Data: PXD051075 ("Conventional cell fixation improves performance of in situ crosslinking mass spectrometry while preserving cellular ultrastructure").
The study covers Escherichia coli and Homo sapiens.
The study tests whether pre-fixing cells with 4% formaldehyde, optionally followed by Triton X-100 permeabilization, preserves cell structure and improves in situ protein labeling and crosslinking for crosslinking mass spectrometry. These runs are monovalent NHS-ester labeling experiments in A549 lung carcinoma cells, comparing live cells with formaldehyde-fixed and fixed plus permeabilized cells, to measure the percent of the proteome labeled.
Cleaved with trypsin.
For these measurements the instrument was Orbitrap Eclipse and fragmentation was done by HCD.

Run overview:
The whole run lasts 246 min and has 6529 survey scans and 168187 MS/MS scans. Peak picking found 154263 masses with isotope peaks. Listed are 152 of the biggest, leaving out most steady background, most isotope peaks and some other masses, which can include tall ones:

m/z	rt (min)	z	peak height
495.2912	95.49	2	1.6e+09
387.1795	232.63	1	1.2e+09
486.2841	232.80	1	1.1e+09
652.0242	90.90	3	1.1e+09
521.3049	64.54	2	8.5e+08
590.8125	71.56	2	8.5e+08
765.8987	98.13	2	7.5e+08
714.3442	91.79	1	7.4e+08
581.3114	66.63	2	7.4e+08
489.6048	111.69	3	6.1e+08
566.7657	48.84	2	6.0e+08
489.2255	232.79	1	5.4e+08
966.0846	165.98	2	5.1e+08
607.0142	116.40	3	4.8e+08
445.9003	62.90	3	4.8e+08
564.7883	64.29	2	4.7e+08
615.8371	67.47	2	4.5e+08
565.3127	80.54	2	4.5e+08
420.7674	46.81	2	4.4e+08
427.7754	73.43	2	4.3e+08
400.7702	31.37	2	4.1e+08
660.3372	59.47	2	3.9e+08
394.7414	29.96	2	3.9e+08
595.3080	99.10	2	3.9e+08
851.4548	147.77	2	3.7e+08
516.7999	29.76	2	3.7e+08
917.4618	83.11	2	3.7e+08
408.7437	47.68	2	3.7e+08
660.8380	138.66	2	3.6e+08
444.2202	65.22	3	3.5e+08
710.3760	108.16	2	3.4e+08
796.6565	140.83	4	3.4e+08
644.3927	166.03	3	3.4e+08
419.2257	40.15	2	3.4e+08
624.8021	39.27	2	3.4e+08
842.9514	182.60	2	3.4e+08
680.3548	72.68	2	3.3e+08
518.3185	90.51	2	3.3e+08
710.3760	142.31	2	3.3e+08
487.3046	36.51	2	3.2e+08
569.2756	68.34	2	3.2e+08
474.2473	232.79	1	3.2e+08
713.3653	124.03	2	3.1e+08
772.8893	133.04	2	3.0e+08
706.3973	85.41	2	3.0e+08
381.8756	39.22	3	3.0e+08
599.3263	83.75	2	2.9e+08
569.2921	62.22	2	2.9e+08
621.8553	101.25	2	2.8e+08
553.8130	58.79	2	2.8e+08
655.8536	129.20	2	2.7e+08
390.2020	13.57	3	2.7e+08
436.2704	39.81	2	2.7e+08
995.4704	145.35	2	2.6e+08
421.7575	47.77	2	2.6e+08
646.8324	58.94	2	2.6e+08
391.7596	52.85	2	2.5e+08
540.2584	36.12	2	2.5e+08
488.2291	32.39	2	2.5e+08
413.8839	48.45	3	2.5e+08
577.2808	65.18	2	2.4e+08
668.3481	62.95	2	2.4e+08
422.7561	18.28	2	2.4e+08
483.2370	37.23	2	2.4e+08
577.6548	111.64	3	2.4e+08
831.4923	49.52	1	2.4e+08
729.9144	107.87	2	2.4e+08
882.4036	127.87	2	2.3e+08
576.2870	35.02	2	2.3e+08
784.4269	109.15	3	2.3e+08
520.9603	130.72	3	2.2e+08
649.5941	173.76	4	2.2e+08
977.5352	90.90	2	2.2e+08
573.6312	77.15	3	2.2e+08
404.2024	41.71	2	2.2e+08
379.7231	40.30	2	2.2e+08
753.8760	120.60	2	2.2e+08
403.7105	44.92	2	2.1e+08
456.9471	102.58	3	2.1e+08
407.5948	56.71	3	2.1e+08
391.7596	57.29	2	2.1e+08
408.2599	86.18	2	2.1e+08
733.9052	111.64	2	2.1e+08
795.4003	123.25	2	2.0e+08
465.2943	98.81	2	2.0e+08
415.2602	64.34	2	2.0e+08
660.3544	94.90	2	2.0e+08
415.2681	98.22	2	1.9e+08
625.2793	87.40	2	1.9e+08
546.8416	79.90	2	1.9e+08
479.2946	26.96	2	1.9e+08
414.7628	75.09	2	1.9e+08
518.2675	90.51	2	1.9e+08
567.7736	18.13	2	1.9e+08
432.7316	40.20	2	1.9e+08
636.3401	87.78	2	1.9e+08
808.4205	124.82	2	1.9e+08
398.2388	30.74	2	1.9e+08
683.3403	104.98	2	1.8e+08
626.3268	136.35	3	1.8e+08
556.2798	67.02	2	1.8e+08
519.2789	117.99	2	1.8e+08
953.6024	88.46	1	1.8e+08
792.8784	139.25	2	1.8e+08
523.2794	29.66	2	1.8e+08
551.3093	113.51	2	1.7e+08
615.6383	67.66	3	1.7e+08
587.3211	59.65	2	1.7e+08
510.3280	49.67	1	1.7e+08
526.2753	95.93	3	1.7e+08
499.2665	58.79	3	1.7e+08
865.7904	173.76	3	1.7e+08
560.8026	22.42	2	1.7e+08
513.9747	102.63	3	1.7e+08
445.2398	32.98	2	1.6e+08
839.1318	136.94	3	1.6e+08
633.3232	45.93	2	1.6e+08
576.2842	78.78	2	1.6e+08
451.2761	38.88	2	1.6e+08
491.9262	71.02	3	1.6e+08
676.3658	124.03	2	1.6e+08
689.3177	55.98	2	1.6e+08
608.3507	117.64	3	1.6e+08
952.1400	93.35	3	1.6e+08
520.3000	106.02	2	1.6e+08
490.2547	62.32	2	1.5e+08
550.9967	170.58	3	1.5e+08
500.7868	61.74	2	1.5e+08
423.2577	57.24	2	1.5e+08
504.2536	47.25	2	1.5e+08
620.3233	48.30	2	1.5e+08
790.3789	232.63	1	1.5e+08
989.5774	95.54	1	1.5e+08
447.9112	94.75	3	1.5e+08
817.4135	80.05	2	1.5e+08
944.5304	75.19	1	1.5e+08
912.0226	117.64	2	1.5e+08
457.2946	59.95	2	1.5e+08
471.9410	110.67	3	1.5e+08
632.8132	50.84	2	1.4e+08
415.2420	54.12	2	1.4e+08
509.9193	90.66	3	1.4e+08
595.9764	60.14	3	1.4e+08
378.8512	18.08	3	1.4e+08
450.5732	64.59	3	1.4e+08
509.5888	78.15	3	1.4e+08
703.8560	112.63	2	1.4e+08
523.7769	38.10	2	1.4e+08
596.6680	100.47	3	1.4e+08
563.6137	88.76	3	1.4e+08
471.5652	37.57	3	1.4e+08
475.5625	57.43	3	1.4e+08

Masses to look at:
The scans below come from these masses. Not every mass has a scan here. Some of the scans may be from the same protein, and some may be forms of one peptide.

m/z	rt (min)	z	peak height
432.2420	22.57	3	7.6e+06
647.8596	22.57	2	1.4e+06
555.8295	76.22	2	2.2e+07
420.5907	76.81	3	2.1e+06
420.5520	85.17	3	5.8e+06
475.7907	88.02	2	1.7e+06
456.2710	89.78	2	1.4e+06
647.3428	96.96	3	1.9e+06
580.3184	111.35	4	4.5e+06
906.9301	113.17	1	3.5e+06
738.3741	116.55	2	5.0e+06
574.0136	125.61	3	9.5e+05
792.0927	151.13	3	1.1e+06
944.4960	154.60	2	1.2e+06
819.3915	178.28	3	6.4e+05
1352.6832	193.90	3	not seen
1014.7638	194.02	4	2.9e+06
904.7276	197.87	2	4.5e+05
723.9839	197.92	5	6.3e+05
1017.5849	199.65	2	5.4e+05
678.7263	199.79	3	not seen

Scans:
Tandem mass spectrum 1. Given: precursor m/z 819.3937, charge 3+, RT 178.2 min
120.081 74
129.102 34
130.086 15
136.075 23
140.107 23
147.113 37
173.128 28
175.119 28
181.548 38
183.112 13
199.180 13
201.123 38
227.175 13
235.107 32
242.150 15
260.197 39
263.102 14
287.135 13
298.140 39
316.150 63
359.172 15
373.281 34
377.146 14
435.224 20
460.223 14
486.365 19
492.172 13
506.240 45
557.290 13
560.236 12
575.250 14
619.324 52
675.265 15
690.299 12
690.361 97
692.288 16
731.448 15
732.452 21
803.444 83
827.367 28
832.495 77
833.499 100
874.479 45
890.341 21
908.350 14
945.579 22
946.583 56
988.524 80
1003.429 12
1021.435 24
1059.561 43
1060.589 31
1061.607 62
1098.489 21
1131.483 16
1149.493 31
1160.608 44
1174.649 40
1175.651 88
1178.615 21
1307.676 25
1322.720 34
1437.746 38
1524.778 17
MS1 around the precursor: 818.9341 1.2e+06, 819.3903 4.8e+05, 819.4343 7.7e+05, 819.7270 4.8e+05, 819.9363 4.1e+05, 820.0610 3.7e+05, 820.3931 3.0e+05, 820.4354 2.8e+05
Labelled peaks: y_1 +R 175.12, y_4 +AME 506.24, y_5 +L 619.32, y_6 +A 690.36, y_7 +L 803.44, y_8 +A 874.48, y_9 +N 988.52, y_10 +A 1059.56, y_11 +T 1160.61, y_12 +F 1307.68, b_8 908.35, b_9 +L 1021.44, b_10 +Q 1149.49, b_10++ 575.25, b_15++ 827.37, y_2-NH3 287.14, b_8-H2O 890.34, b_9-H2O 1003.43, b_10-H2O 1131.48, b_12-H2O++ 690.30, imm. F 120.08
What it could be:
* EGMTKEECLQFTANALALAMER 0.99

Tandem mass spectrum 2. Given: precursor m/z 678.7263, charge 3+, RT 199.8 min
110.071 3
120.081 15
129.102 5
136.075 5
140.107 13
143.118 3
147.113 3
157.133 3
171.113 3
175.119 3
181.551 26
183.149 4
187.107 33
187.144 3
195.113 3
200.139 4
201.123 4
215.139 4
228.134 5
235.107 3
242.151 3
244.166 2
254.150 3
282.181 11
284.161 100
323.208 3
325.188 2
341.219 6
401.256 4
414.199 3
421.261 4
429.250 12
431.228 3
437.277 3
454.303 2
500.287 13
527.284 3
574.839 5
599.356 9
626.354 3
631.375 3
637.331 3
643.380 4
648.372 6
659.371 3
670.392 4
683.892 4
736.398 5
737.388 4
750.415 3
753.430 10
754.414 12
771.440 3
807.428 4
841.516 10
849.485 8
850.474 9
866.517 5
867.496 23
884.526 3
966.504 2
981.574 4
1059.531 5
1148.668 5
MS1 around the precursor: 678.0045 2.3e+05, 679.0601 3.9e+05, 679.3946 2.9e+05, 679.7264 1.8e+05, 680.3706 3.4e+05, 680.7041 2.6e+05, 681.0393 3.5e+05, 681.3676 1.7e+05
Labelled peaks: y_2 +PA 187.11, y_3 +P 284.16, b_2 +QV 228.13, b_3 +L 341.22, b_4 +L 454.30, b_6 +GD 626.35, b_7 +Q 754.41, b_8 +I 867.50, b_10 +PK[Propionyl] 1148.67, b_10++ 574.84, b_11++ +F 648.37, b_12++ +A 683.89, y_14-H2O++ 753.43, b_3-H2O 323.21, b_4-NH3 437.28, b_7-H2O 736.40, b_7-NH3 737.39, b_8-H2O 849.49, b_8-NH3 850.47, a_2 200.14, LG-CO internal 143.12, LG internal 171.11, TL-CO internal 187.14, PP internal 195.11, TL internal 215.14, QI internal 242.15, PK[Propionyl] internal 282.18, LGDQ internal 414.20, PK[Propionyl]F internal 429.25, PK[Propionyl]FA internal 500.29, PK[Propionyl]FAV internal 599.36, PK[Propionyl]FAVA internal 670.39, imm. F 120.08
What it could be:
* QVLLGDQIPK[Propionyl]FAVATLPPA 0.90

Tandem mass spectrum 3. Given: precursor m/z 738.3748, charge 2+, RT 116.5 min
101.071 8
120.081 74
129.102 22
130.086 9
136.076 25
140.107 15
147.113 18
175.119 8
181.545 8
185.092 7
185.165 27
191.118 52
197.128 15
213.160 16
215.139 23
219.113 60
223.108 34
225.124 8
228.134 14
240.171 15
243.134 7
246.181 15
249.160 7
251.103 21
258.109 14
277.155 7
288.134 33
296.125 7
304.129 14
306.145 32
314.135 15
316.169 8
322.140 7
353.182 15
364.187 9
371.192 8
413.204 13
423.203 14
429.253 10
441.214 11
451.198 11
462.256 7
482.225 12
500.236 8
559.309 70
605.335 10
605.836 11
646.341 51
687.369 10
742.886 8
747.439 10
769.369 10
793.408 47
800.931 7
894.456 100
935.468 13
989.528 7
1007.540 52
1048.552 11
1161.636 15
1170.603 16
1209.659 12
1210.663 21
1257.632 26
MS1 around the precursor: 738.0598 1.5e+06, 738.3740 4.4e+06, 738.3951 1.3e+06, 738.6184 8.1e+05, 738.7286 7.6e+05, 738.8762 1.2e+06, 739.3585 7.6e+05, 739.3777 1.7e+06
Labelled peaks: y_1 +K 147.11, y_2 +V 246.18, y_4 +SE 462.26, y_5 +P 559.31, y_6 +S 646.34, y_7 +F 793.41, y_8 +T 894.46, y_9 +L 1007.54, y_10 +Y 1170.60, y_11 +S 1257.63, b_2 +FA 219.11, b_3 +S 306.15, y_1-H2O 129.10, y_1-NH3 130.09, y_9-H2O 989.53, b_3-H2O 288.13, b_4-H2O 451.20, a_2 191.12, SP internal 185.09, LT-H2O internal 197.13, LT internal 215.14, SY-CO internal 223.11, YL-CO internal 249.16, SY internal 251.10, YL internal 277.16, PSE-H2O internal 296.13, ASY-H2O internal 304.13, PSE internal 314.14, ASY internal 322.14, SYL internal 364.19, PSEV internal 413.20, imm. F 120.08, imm. Y 136.08
What it could be:
* FASYLTFSPSEVK 0.99
Probable co-eluting peptide: ELQELVQYPVEHPDKFLK [z=3] - b_2 243.13, b_3 371.19, b_4 500.24, y_6 747.44, y_10 1209.66

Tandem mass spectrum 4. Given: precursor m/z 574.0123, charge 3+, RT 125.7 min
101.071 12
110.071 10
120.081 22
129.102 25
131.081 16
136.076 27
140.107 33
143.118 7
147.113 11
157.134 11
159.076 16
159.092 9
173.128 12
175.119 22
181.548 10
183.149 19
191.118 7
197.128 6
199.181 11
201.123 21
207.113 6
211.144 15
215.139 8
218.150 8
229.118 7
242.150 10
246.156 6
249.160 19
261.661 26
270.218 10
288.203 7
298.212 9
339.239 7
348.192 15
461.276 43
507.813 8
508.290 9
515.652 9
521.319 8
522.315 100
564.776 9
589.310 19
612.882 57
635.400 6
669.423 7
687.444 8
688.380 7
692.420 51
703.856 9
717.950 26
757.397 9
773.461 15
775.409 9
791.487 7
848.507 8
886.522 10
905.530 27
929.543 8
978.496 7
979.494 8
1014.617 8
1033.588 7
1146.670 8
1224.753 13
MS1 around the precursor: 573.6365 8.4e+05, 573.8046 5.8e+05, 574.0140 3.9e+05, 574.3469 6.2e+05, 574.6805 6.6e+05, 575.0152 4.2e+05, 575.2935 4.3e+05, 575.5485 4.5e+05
Labelled peaks: y_1 +R 175.12, y_2 +I 288.20, y_4 +PH 522.32, y_4++ 261.66, y_5 +I 635.40, y_6 +G 692.42, y_7 +V 791.49, y_8 +G 848.51, y_9 +G 905.53, y_10 +Q 1033.59, y_11 +L 1146.67, b_3 +LYK[Propionyl] 461.28, b_5 +IL 687.44, b_8 +QGG 929.54, b_14++ 773.46, a_2 249.16, IP-CO internal 183.15, IP internal 211.14, LQ internal 242.15, K[Propionyl]I-CO internal 270.22, K[Propionyl]I internal 298.21, YK[Propionyl] internal 348.19, imm. Q 101.07, imm. H 110.07, imm. Y 136.08
What it could be:
* LYK[Propionyl]ILQGGVGIPHIR 0.85
* another sequence or form 0.15

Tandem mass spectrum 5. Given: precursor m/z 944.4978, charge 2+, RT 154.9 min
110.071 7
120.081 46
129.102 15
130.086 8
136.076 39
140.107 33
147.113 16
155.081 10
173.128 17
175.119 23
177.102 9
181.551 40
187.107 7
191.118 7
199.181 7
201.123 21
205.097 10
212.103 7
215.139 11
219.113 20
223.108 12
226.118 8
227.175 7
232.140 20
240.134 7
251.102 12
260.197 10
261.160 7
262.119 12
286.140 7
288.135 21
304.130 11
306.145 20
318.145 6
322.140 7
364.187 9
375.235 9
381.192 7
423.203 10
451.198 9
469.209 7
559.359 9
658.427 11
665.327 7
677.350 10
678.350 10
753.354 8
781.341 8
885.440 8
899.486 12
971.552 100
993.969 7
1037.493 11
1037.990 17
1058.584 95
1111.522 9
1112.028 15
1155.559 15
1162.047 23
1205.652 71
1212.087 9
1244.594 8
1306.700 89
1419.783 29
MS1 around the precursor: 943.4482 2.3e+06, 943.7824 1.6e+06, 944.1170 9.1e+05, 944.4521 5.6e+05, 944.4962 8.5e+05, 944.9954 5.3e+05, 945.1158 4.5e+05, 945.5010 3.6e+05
Against scan 3, this peptide measures about 412.25 Da heavier. The peaks in common include that scan's b_2 and b_3. Moved by the same mass: scan 3's y_1 to 559.36 (y_4 here), y_2 to 658.43 (y_5 here), y_5 to 971.55 (y_8 here), y_6 to 1058.58 (y_9 here), y_7 to 1205.65 (y_10 here).
Labelled peaks: y_1 +R 175.12, y_3 +SL 375.24, y_4 +K[Propionyl] 559.36, y_5 +V 658.43, y_8 +PSE 971.55, y_9 +S 1058.58, y_10 +F 1205.65, y_11 +T 1306.70, y_12 +L 1419.78, b_2 +FA 219.11, b_3 +S 306.15, b_4 +Y 469.21, b_3-H2O 288.14, b_4-H2O 451.20, b_6-H2O 665.33, a_2 191.12, SL-CO internal 173.13, SL internal 201.12, LT internal 215.14, SY-CO internal 223.11, SY internal 251.10, ASY-H2O internal 304.13, ASY internal 322.14, SYL internal 364.19, imm. F 120.08, imm. Y 136.08
What it could be:
* FASYLTFSPSEVK[Propionyl]SLR 0.90

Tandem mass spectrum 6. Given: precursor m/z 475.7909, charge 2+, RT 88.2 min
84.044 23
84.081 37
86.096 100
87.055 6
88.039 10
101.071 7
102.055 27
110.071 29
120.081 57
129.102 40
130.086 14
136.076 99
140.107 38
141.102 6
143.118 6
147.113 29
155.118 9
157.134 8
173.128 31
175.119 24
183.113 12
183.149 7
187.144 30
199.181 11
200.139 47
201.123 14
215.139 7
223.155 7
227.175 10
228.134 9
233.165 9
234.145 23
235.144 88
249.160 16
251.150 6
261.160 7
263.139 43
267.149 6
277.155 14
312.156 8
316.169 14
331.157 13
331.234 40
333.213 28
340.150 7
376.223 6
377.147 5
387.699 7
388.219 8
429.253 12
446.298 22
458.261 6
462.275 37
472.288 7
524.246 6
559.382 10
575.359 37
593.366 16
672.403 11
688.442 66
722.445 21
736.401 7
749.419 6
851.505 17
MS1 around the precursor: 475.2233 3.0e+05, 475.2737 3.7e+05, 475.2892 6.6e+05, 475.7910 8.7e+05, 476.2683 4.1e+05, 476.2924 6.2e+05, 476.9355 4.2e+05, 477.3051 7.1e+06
Labelled peaks: y_1 +K 147.11, y_2 +K[Propionyl] 331.23, y_3 +M 462.28, y_4 +L 575.36, y_5 +L 688.44, y_6 +Y 851.51, b_2 +VY 263.14, b_3 +L 376.22, y_1-H2O 129.10, y_1-NH3 130.09, a_2 235.14, LL-CO internal 199.18, LL internal 227.18, YL-CO internal 249.16, YL internal 277.16, MK[Propionyl] internal 316.17, LMK[Propionyl] internal 429.25, imm. K-NH3 84.08, imm. L/I 86.10, imm. Y 136.08
What it could be:
* VYLLMK[Propionyl]K 0.90

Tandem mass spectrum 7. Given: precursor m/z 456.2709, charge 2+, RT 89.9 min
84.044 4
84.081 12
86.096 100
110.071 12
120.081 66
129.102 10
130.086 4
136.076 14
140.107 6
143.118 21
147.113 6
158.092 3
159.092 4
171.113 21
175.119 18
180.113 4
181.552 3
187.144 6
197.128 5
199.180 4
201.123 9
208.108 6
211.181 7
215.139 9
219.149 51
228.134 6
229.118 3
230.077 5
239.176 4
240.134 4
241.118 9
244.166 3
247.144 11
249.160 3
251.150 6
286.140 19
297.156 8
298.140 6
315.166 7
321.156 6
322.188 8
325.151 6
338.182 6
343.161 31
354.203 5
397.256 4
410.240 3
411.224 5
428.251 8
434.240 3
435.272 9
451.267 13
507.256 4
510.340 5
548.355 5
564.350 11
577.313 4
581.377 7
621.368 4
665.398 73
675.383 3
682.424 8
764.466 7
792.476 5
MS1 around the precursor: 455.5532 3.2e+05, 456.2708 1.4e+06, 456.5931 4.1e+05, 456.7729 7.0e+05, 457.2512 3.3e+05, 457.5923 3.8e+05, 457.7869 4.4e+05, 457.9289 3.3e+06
Labelled peaks: y_1 +R 175.12, y_2 +Y 338.18, y_3 +L 451.27, y_4 +L 564.35, y_5 +T 665.40, y_6 +V 764.47, b_2 +FV 247.14, y_1-NH3 158.09, y_2-NH3 321.16, y_3-NH3 434.24, a_2 219.15, TL-CO internal 187.14, TL-H2O internal 197.13, VT internal 201.12, TL internal 215.14, imm. L/I 86.10, imm. F 120.08, imm. Y 136.08
What it could be:
* FVTLLYR 0.99

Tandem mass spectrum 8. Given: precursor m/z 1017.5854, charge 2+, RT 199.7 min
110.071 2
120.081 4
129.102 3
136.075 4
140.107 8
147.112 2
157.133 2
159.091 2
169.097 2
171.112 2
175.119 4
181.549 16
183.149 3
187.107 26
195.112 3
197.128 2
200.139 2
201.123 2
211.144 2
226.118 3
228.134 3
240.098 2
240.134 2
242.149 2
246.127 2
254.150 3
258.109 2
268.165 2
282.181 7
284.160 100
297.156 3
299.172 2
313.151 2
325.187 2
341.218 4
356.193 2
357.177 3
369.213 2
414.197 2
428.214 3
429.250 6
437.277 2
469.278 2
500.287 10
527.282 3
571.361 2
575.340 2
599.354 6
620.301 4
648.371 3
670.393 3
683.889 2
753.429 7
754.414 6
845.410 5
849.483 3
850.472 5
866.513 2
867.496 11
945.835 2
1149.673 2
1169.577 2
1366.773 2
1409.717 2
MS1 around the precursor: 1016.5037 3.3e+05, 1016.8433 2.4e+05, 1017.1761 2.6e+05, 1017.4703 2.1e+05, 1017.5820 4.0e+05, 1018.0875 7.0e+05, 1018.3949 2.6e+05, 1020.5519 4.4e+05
Labelled peaks: y_2 +PA 187.11, y_3 +P 284.16, b_2 +QV 228.13, b_3 +L 341.22, b_7 754.41, b_8 +I 867.50, b_11++ +PK[Propionyl]F 648.37, b_12 +A 1366.77, b_12++ 683.89, y_2-H2O 169.10, y_11-H2O 1149.67, y_11-H2O++ 575.34, b_4-NH3 437.28, b_8-H2O 849.48, b_8-NH3 850.47, a_2 200.14, LG internal 171.11, IP-CO internal 183.15, PP internal 195.11, IP internal 211.14, QI internal 242.15, PK[Propionyl] internal 282.18, DQI internal 357.18, LGDQ internal 414.20, PK[Propionyl]F internal 429.25, PK[Propionyl]FA internal 500.29, PK[Propionyl]FAV internal 599.35, PK[Propionyl]FAVA internal 670.39, imm. F 120.08
What it could be:
* QVLLGDQIPK[Propionyl]FAVATLPPA 0.40
* another sequence or form 0.60

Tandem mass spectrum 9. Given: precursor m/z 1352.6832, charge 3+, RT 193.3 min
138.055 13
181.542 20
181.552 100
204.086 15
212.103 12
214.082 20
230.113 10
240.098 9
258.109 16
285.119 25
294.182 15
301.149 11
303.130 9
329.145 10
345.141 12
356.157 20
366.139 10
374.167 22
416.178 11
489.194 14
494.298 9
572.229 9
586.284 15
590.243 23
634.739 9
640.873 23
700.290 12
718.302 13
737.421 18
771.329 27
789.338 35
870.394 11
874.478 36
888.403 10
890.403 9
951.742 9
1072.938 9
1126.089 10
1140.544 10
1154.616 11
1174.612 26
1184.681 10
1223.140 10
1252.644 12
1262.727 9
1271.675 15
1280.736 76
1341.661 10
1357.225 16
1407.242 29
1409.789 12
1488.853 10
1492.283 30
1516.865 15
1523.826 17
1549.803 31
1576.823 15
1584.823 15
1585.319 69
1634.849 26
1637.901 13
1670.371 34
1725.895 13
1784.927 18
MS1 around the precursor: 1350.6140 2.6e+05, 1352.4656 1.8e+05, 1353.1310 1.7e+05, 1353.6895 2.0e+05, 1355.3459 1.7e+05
Labelled peaks: y_2 +FK 294.18, y_4 +SL 494.30, y_7 +TAA 737.42, y_8 +H 874.48, y_12 1280.74, y_12++ 640.87, y_13 +E 1409.79, y_14 +N 1523.83, y_29++ 1584.82, b_4 303.13, b_5 +A 374.17, b_6 +D 489.19, b_7 +T 590.24, b_8 +Q 718.30, b_9 +A 789.34, b_10 +V 888.40, y_12-H2O 1262.73, b_3-H2O 214.08, b_4-H2O 285.12, b_5-H2O 356.16, b_7-H2O 572.23, b_8-H2O 700.29, b_9-H2O 771.33, b_10-H2O 870.39, SAA-H2O internal 212.10, SAA internal 230.11, AAD internal 258.11, TQA internal 301.15, DTQ internal 345.14, ADTQ internal 416.18
What it could be:
* SGSAADTQAVADAVTYQLGFHSIELNEPPLVHTAASLFK 0.90

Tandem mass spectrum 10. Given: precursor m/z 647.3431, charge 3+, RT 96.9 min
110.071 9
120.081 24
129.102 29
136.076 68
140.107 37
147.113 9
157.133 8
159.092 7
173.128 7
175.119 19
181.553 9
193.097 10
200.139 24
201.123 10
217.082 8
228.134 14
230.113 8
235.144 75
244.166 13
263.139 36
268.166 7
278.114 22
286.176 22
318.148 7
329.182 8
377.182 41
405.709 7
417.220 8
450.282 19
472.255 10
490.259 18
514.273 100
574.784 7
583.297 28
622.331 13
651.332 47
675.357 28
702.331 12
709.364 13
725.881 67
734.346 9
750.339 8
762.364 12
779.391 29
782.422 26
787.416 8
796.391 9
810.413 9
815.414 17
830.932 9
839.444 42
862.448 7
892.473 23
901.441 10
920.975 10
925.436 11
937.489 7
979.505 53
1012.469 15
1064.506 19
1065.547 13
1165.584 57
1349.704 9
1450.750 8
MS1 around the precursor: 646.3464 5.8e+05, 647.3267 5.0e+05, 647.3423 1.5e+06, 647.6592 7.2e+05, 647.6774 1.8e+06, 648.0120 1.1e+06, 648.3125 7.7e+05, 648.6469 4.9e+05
Labelled peaks: y_1 +R 175.12, y_4 +GGQ 417.22, y_5 +P 514.27, y_6 +H 651.33, y_7 +Q 779.39, y_8 +I 892.47, y_9 +S 979.51, y_10 +W 1165.58, y_10++ 583.30, y_11 +K[Propionyl] 1349.70, y_11++ 675.36, y_12 +T 1450.75, y_12++ 725.88, y_13++ +I 782.42, y_14++ +N 839.44, y_15++ +Y 920.98, b_2 +VY 263.14, b_3 +N 377.18, y_7-NH3 762.36, y_10-NH3++ 574.78, y_14-NH3++ 830.93, b_4-H2O 472.26, b_14-H2O++ 810.41, a_2 235.14, SI-CO internal 173.13, NI-CO internal 200.14, SI internal 201.12, NI internal 228.13, TK[Propionyl]-H2O internal 268.17, YN internal 278.11, TK[Propionyl] internal 286.18, NIT internal 329.18, imm. H 110.07, imm. Y 136.08, imm. W 159.09
What it could be:
* VYNITK[Propionyl]WSIQHPGGQR 0.90

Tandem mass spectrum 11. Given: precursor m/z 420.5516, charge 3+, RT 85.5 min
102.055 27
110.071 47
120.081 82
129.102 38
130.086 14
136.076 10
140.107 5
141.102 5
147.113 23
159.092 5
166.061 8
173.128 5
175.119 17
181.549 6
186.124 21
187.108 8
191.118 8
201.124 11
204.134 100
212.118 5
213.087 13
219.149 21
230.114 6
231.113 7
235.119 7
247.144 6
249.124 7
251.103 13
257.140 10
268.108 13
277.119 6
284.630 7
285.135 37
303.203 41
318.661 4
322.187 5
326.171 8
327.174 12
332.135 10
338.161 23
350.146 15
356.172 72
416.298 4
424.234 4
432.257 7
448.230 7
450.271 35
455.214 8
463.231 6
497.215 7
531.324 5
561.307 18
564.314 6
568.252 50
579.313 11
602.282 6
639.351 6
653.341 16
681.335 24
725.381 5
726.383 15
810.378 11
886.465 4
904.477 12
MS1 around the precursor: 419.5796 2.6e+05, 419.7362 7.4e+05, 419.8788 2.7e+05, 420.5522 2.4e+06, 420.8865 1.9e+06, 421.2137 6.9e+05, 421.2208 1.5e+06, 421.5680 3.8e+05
Labelled peaks: y_1 +K 147.11, y_2 +G 204.13, y_3 +V 303.20, y_4 +F 450.27, y_5 +E 579.31, y_8 +PDL 904.48, b_3 +AFH 356.17, b_5 +PD 568.25, b_5++ 284.63, b_6 +L 681.34, b_7 +E 810.38, y_1-H2O 129.10, y_1-NH3 130.09, y_2-H2O 186.12, y_2-NH3 187.11, y_5-H2O 561.31, y_8-H2O 886.47, b_3-H2O 338.16, a_2 191.12, a_6 653.34, PD internal 213.09, FV-CO internal 219.15, HP internal 235.12, FV internal 247.14, EF-CO internal 249.12, FH-CO internal 257.14, EF internal 277.12, FH internal 285.14, PDL internal 326.17, HPD internal 350.15, PDLE internal 455.21, HPDL internal 463.23, FHPD internal 497.22, PDLEF internal 602.28, imm. E 102.06, imm. H 110.07, imm. F 120.08
What it could be:
* AFHPDLEFVGK 0.99

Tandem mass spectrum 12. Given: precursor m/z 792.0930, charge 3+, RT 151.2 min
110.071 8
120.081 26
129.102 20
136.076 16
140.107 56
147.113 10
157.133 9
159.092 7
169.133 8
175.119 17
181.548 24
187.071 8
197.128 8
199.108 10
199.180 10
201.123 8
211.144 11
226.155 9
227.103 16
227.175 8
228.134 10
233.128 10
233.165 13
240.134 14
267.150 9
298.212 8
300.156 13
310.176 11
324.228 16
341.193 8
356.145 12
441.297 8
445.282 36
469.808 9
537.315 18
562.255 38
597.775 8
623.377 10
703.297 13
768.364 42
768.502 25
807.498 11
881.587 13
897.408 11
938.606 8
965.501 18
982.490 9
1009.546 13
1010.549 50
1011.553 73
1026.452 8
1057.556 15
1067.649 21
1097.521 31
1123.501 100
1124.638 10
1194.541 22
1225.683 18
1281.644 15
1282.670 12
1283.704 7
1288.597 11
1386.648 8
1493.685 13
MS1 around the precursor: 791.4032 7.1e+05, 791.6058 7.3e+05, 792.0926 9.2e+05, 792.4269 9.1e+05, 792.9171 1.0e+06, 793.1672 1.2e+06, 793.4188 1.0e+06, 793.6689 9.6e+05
Labelled peaks: y_1 +K 147.11, y_3 +HG 341.19, y_7 768.36, y_8 +E 897.41, y_9 +E 1026.45, y_10 +P 1123.50, y_10++ 562.26, y_11 +A 1194.54, y_11++ 597.78, y_14 +GEL 1493.69, y_18++ 965.50, y_19++ +K[Propionyl] 1057.56, b_3 +FLK[Propionyl] 445.28, b_6 +PLL 768.50, b_7 +I 881.59, b_7++ 441.30, b_8 +G 938.61, b_8++ 469.81, b_9 +E 1067.65, y_1-H2O 129.10, a_2 233.17, GE internal 187.07, PE-CO internal 199.11, LL-CO internal 199.18, PL internal 211.14, PE internal 227.10, LL internal 227.18, LK[Propionyl] internal 298.21, IGE internal 300.16, PLL internal 324.23, PEE internal 356.15, PLLIGE internal 623.38, imm. H 110.07, imm. F 120.08
What it could be:
* FLK[Propionyl]PLLIGELAPEEPSQDHGK 0.80
* another sequence or form 0.20

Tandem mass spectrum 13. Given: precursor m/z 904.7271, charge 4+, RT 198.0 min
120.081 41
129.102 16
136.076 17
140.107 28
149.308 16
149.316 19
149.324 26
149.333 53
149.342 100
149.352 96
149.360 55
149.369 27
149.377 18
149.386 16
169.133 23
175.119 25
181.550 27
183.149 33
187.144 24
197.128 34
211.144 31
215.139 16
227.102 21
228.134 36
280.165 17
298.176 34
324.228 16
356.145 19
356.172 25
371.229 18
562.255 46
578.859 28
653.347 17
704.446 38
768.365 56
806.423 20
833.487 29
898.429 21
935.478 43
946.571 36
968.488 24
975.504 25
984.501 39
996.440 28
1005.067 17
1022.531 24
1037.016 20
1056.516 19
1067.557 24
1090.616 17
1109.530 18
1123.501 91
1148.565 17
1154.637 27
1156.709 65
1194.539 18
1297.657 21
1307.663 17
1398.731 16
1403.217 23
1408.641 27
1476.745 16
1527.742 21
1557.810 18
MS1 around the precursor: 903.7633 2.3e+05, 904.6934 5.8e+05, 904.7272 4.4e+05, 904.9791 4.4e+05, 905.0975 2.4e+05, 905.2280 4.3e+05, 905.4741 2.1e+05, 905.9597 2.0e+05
Labelled peaks: y_7 768.37, y_10 +PEE 1123.50, y_10++ 562.26, y_11 +A 1194.54, b_3 +AFH 356.17, b_9 1056.52, b_11 +GK[Propionyl] 1297.66, b_13 +FL 1557.81, b_17++ 1005.07, b_20++ +IGE 1154.64, y_1-H2O 129.10, PLL internal 324.23, PEE internal 356.15, imm. F 120.08
What it could be:
* AFHPDLEFVGK[Propionyl]FLKPLLIGELAPEEPSQDHGK with an M+1 precursor 0.40
* another sequence or form 0.60

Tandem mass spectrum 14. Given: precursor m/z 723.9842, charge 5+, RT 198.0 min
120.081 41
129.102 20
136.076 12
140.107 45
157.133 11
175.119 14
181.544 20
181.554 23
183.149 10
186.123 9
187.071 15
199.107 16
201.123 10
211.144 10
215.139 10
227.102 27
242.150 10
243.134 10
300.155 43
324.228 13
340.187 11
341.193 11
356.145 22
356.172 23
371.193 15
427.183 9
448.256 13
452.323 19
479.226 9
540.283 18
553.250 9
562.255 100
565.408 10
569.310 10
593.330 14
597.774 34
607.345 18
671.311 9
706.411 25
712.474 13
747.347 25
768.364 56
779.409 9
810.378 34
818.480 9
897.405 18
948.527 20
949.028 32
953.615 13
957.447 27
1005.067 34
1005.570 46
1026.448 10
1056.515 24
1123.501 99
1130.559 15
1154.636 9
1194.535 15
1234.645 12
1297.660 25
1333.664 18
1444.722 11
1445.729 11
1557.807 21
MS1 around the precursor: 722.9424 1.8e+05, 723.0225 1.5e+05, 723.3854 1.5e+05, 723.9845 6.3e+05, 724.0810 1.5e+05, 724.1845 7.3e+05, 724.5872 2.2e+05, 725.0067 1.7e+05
Labelled peaks: y_3 +HGK 341.19, y_6 +SQD 671.31, y_7 +P 768.36, y_8 +E 897.41, y_9 +E 1026.45, y_10 +P 1123.50, y_10++ 562.26, y_11 +A 1194.54, y_11++ 597.77, y_14++ +GEL 747.35, b_3 +AFH 356.17, b_7 810.38, b_8 +F 957.45, b_8++ 479.23, b_9 +V 1056.52, b_11 +GK[Propionyl] 1297.66, b_12 +F 1444.72, b_13 +L 1557.81, b_13++ 779.41, b_16++ +KPL 948.53, b_17++ +L 1005.07, b_20++ +IGE 1154.64, y_1-H2O 129.10, y_2-H2O 186.12, y_10-H2O++ 553.25, PL-CO internal 183.15, GE internal 187.07, PE-CO internal 199.11, PL internal 211.14, LE-CO internal 215.14, PE internal 227.10, GK[Propionyl] internal 242.15, LE internal 243.13, IGE internal 300.16, PLL internal 324.23, PEE internal 356.15, GELA internal 371.19, APEE internal 427.18, LKPL internal 452.32, imm. F 120.08, b_16++ isotope 949.03, b_17++ isotope 1005.57, b_12 isotope 1445.73
What it could be:
* AFHPDLEFVGK[Propionyl]FLKPLLIGELAPEEPSQDHGK with an M+1 precursor 0.90

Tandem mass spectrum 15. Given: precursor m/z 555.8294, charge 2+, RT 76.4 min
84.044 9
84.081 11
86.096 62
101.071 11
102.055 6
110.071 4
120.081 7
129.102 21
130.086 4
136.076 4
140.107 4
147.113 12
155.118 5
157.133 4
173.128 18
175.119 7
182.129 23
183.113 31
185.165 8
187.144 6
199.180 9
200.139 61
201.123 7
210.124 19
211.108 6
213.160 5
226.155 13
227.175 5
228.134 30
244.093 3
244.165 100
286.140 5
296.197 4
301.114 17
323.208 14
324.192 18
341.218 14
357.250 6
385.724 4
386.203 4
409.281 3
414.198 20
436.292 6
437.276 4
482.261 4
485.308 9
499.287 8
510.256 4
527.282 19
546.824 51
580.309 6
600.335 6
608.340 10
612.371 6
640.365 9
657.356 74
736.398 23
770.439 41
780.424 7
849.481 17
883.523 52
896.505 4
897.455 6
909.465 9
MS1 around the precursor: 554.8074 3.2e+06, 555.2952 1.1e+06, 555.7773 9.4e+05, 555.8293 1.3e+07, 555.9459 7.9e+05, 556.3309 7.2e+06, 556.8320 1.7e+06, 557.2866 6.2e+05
Labelled peaks: y_1 +K 147.11, y_2 +P 244.17, y_3 +I 357.25, y_4 +Q 485.31, y_5 +D 600.34, y_6 +G 657.36, y_7 +L 770.44, y_7++ 385.72, y_8 +L 883.52, b_2 +QV 228.13, b_3 +L 341.22, y_1-H2O 129.10, y_1-NH3 130.09, y_2-H2O 226.16, b_2-H2O 210.12, b_2-NH3 211.11, b_3-H2O 323.21, b_3-NH3 324.19, b_4-H2O 436.29, b_4-NH3 437.28, b_6-H2O 608.34, b_7-H2O 736.40, b_8-H2O 849.48, a_1 101.07, a_2 200.14, parent-H2O++ 546.82, VL-CO internal 185.17, LL-CO internal 199.18, VL internal 213.16, LL internal 227.18, DQ internal 244.09, LGD internal 286.14, GDQ internal 301.11, LGDQ internal 414.20, imm. Q-NH3 84.04, imm. K-NH3 84.08, imm. L/I 86.10
What it could be:
* QVLLGDQIPK 0.99

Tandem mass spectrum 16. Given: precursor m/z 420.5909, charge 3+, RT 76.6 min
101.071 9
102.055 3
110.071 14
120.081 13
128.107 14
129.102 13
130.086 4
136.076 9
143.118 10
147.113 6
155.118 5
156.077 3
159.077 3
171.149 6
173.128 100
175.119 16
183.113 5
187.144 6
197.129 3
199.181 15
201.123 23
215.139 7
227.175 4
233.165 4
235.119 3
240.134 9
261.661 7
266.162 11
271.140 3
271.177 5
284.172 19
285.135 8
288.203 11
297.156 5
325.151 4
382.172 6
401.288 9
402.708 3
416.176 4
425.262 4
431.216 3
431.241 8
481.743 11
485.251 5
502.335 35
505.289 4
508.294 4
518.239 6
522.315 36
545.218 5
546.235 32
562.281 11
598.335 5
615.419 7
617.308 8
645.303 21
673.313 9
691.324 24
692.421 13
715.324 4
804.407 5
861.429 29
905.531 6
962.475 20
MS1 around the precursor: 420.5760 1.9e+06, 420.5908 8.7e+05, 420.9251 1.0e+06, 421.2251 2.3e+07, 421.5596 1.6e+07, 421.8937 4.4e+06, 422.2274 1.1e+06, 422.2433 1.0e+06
Against scan 4, this peptide measures about 460.26 Da lighter. The peaks in common include that scan's y_1, y_2, y_4, y_4++, y_6 and y_9. Moved by the same mass: that scan's b_5 to 227.18 (b_2 here).
Labelled peaks: y_1 +R 175.12, y_2 +I 288.20, y_3 +H 425.26, y_4 +P 522.32, y_4++ 261.66, y_6 +GI 692.42, y_9 +GGV 905.53, b_2 +IL 227.18, y_2-NH3 271.18, y_4-NH3 505.29, a_2 199.18, imm. Q 101.07, imm. H 110.07
What it could be:
* ILQGGVGIPHIR 0.99
Probable co-eluting peptide: TVVTGIEMFHK [z=3] - y_1 147.11, b_2 201.12, y_2 284.17, y_3 431.24, y_4 562.28, y_5 691.32, y_6 804.41, y_7 861.43, y_8 962.48

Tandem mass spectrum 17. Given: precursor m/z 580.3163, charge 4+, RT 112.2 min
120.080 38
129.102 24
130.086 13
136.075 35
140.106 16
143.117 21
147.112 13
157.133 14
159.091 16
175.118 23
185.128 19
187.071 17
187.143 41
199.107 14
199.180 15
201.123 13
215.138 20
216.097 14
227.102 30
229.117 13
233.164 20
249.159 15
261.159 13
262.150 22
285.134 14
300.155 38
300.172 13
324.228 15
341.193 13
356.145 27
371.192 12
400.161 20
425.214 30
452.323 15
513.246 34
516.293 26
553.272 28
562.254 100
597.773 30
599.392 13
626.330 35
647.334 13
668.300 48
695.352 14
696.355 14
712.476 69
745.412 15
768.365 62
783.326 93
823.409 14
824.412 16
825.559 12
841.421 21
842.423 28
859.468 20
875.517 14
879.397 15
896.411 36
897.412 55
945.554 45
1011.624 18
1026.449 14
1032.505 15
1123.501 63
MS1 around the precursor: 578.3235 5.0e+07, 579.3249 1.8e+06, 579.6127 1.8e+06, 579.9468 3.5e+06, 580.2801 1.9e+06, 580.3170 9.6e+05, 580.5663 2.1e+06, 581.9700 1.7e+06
Labelled peaks: y_1 +K 147.11, y_3 +HG 341.19, y_7 768.37, y_8 +E 897.41, y_9 +E 1026.45, y_10 +P 1123.50, y_10++ 562.25, y_11++ +A 597.77, b_2 +FL 261.16, b_5 +KPL 599.39, b_6 +L 712.48, b_7 +I 825.56, b_9 +GE 1011.62, y_1-H2O 129.10, y_1-NH3 130.09, y_8-H2O 879.40, b_16-NH3++ 859.47, a_2 233.16, IGE internal 300.16, PLL internal 324.23, PEE internal 356.15, GELA internal 371.19, LKPL internal 452.32, imm. F 120.08
What it could be:
* FLKPLLIGELAPEEPSQDHGK 0.99
Probable co-eluting peptide: FHDLLSQLDDQYSR [z=3] - y_1 175.12, y_2 262.15, b_2 285.13, b_3 400.16, y_3 425.21, b_4 513.25, y_4 553.27, b_5 626.33, y_5 668.30, y_6 783.33, b_7 841.42, y_7 896.41

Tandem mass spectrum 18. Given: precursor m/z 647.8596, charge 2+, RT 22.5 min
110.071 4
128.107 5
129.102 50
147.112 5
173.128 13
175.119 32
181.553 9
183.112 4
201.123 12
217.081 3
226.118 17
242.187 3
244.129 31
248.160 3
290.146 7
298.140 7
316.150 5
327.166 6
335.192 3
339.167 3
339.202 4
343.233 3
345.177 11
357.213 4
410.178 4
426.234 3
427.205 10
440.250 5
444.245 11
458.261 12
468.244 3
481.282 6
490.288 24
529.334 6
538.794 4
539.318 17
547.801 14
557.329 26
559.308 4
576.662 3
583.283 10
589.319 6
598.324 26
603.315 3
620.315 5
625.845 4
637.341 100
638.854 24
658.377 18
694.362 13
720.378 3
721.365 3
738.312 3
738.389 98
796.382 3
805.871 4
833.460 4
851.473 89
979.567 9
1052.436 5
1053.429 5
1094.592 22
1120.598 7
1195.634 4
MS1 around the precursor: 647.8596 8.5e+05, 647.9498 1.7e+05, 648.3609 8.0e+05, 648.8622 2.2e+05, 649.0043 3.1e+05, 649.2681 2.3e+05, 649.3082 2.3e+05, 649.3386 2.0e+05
Labelled peaks: y_1 +R 175.12, y_2 +D 290.15, y_3 +H 427.21, y_5 +PI 637.34, y_6 +T 738.39, y_7 +L 851.47, y_8 +K 979.57, y_8++ 490.29, y_9 +D 1094.59, y_9++ 547.80, y_10 +T 1195.63, y_10++ 598.32, b_2 +VT 201.12, b_3 +D 316.15, b_4 +K 444.25, b_5 +L 557.33, b_6 +T 658.38, b_10 1120.60, y_3-NH3 410.18, y_5-NH3 620.32, y_6-H2O 720.38, y_6-NH3 721.37, y_7-H2O 833.46, y_8-H2O++ 481.28, y_9-H2O++ 538.79, y_10-H2O++ 589.32, b_2-H2O 183.11, b_3-H2O 298.14, b_5-H2O 539.32, a_2 173.13, a_5 529.33, parent-H2O++ 638.85, TD internal 217.08, KL internal 242.19, DK internal 244.13, TDK-H2O internal 327.17, KLT internal 343.23, TDK internal 345.18, DKL internal 357.21, TDKL internal 458.26, imm. H 110.07
What it could be:
* VTDKLTPIHDR 0.99

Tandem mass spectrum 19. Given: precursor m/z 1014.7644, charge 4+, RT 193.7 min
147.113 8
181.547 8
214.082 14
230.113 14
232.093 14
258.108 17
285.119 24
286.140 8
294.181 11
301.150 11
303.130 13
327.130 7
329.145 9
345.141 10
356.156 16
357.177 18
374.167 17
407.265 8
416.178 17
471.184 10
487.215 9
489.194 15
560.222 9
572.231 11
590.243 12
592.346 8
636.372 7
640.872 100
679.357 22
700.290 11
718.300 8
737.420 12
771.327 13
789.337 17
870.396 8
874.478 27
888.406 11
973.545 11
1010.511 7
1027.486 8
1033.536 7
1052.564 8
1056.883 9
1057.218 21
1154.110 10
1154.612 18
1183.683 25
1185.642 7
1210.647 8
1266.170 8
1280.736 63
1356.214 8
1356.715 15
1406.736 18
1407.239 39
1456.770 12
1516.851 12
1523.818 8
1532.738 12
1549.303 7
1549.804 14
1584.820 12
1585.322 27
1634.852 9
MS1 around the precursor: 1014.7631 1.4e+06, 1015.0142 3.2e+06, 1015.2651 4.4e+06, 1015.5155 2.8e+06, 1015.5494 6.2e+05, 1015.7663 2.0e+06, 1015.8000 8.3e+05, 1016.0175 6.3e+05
The same neutral mass as scan 9, in a different charge state and at about the same time. Recurring here: scan 9's b_10, y_2, y_7, y_8, y_12, y_12++, y_14 and y_29++.
Labelled peaks: y_1 +K 147.11, y_2 +F 294.18, y_3 +L 407.27, y_6 +AAS 636.37, y_7 +T 737.42, y_8 +H 874.48, y_9 +V 973.55, y_11 +PL 1183.68, y_11++ 592.35, y_12 +P 1280.74, y_12++ 640.87, y_14 +NE 1523.82, y_21++ 1154.11, y_22++ +L 1210.65, y_24++ +YQ 1356.21, y_25++ +T 1406.74, y_28++ +DAV 1549.30, y_29++ +A 1584.82, y_29+++ 1056.88, b_3 +SGS 232.09, b_4 +A 303.13, b_5 +A 374.17, b_6 +D 489.19, b_7 +T 590.24, b_8 +Q 718.30, b_9 +A 789.34, b_10 +V 888.41, y_23-NH3++ 1266.17, b_3-H2O 214.08, b_4-H2O 285.12, b_5-H2O 356.16, b_6-H2O 471.18, b_7-H2O 572.23, b_8-H2O 700.29, b_9-H2O 771.33, b_10-H2O 870.40, parent-NH3++++ 1010.51, TQ internal 230.11, AAD internal 258.11, VAD internal 286.14, TQA internal 301.15, DTQ-H2O internal 327.13, DTQ internal 345.14, ELN internal 357.18, ADTQ internal 416.18, y_29+++ isotope 1057.22, y_21++ isotope 1154.61, y_24++ isotope 1356.72, y_25++ isotope 1407.24, y_28++ isotope 1549.80, y_29++ isotope 1585.32
What it could be:
* SGSAADTQAVADAVTYQLGFHSIELNEPPLVHTAASLFK 0.99

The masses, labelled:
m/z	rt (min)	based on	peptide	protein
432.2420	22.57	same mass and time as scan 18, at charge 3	VTDKLTPIHDR	PSMB6
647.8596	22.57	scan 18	VTDKLTPIHDR	PSMB6
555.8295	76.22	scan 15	QVLLGDQIPK	PSMB6
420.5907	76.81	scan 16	ILQGGVGIPHIR	CSNK1A1
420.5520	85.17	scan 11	AFHPDLEFVGK	FADS2
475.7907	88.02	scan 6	VYLLMK[Propionyl]K	POLR2H
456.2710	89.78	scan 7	FVTLLYR	ACP2
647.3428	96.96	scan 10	VYNITK[Propionyl]WSIQHPGGQR	FADS2
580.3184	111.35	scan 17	FLKPLLIGELAPEEPSQDHGK	FADS2
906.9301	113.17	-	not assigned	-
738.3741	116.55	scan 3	FASYLTFSPSEVK	ALDH18A1
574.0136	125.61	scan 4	LYK[Propionyl]ILQGGVGIPHIR	CSNK1A1
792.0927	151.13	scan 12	FLK[Propionyl]PLLIGELAPEEPSQDHGK (uncertain)	FADS2, if the peptide is right
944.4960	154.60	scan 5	FASYLTFSPSEVK[Propionyl]SLR	ALDH18A1
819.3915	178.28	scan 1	EGMTKEECLQFTANALALAMER	PSMB6
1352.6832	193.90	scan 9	SGSAADTQAVADAVTYQLGFHSIELNEPPLVHTAASLFK	PSMB6
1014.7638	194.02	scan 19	SGSAADTQAVADAVTYQLGFHSIELNEPPLVHTAASLFK	PSMB6
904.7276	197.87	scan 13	AFHPDLEFVGK[Propionyl]FLKPLLIGELAPEEPSQDHGK with an M+1 precursor (only a guess)	FADS2, if the peptide is right
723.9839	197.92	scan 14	AFHPDLEFVGK[Propionyl]FLKPLLIGELAPEEPSQDHGK with an M+1 precursor	FADS2
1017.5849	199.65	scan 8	QVLLGDQIPK[Propionyl]FAVATLPPA (only a guess)	PSMB6, if the peptide is right
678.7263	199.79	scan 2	QVLLGDQIPK[Propionyl]FAVATLPPA	PSMB6

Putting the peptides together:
- Scans 1, 2, 9, 15, 18 and 19: 5 peptides of Proteasome subunit beta type-6 (PSMB6, P28072). These scans cover residues 64-74, 80-118, 179-200 and 221-239 of its 239 residues. Scan 8 may belong here too.
- Scans 3 and 5: 2 peptides of Delta-1-pyrroline-5-carboxylate synthase (ALDH18A1, P54886). These scans cover residues 650-665 of its 795 residues.
- Scans 4 and 16: 2 peptides of Casein kinase I isoform alpha (CSNK1A1, P48729). These scans cover residues 63-77 of its 337 residues.
- Scans 10, 11, 14 and 17: 4 peptides of Acyl-CoA 6-desaturase (FADS2, O95864). These scans cover residues 43-58 and 74-105 of its 444 residues. Scans 12 and 13 may belong here too.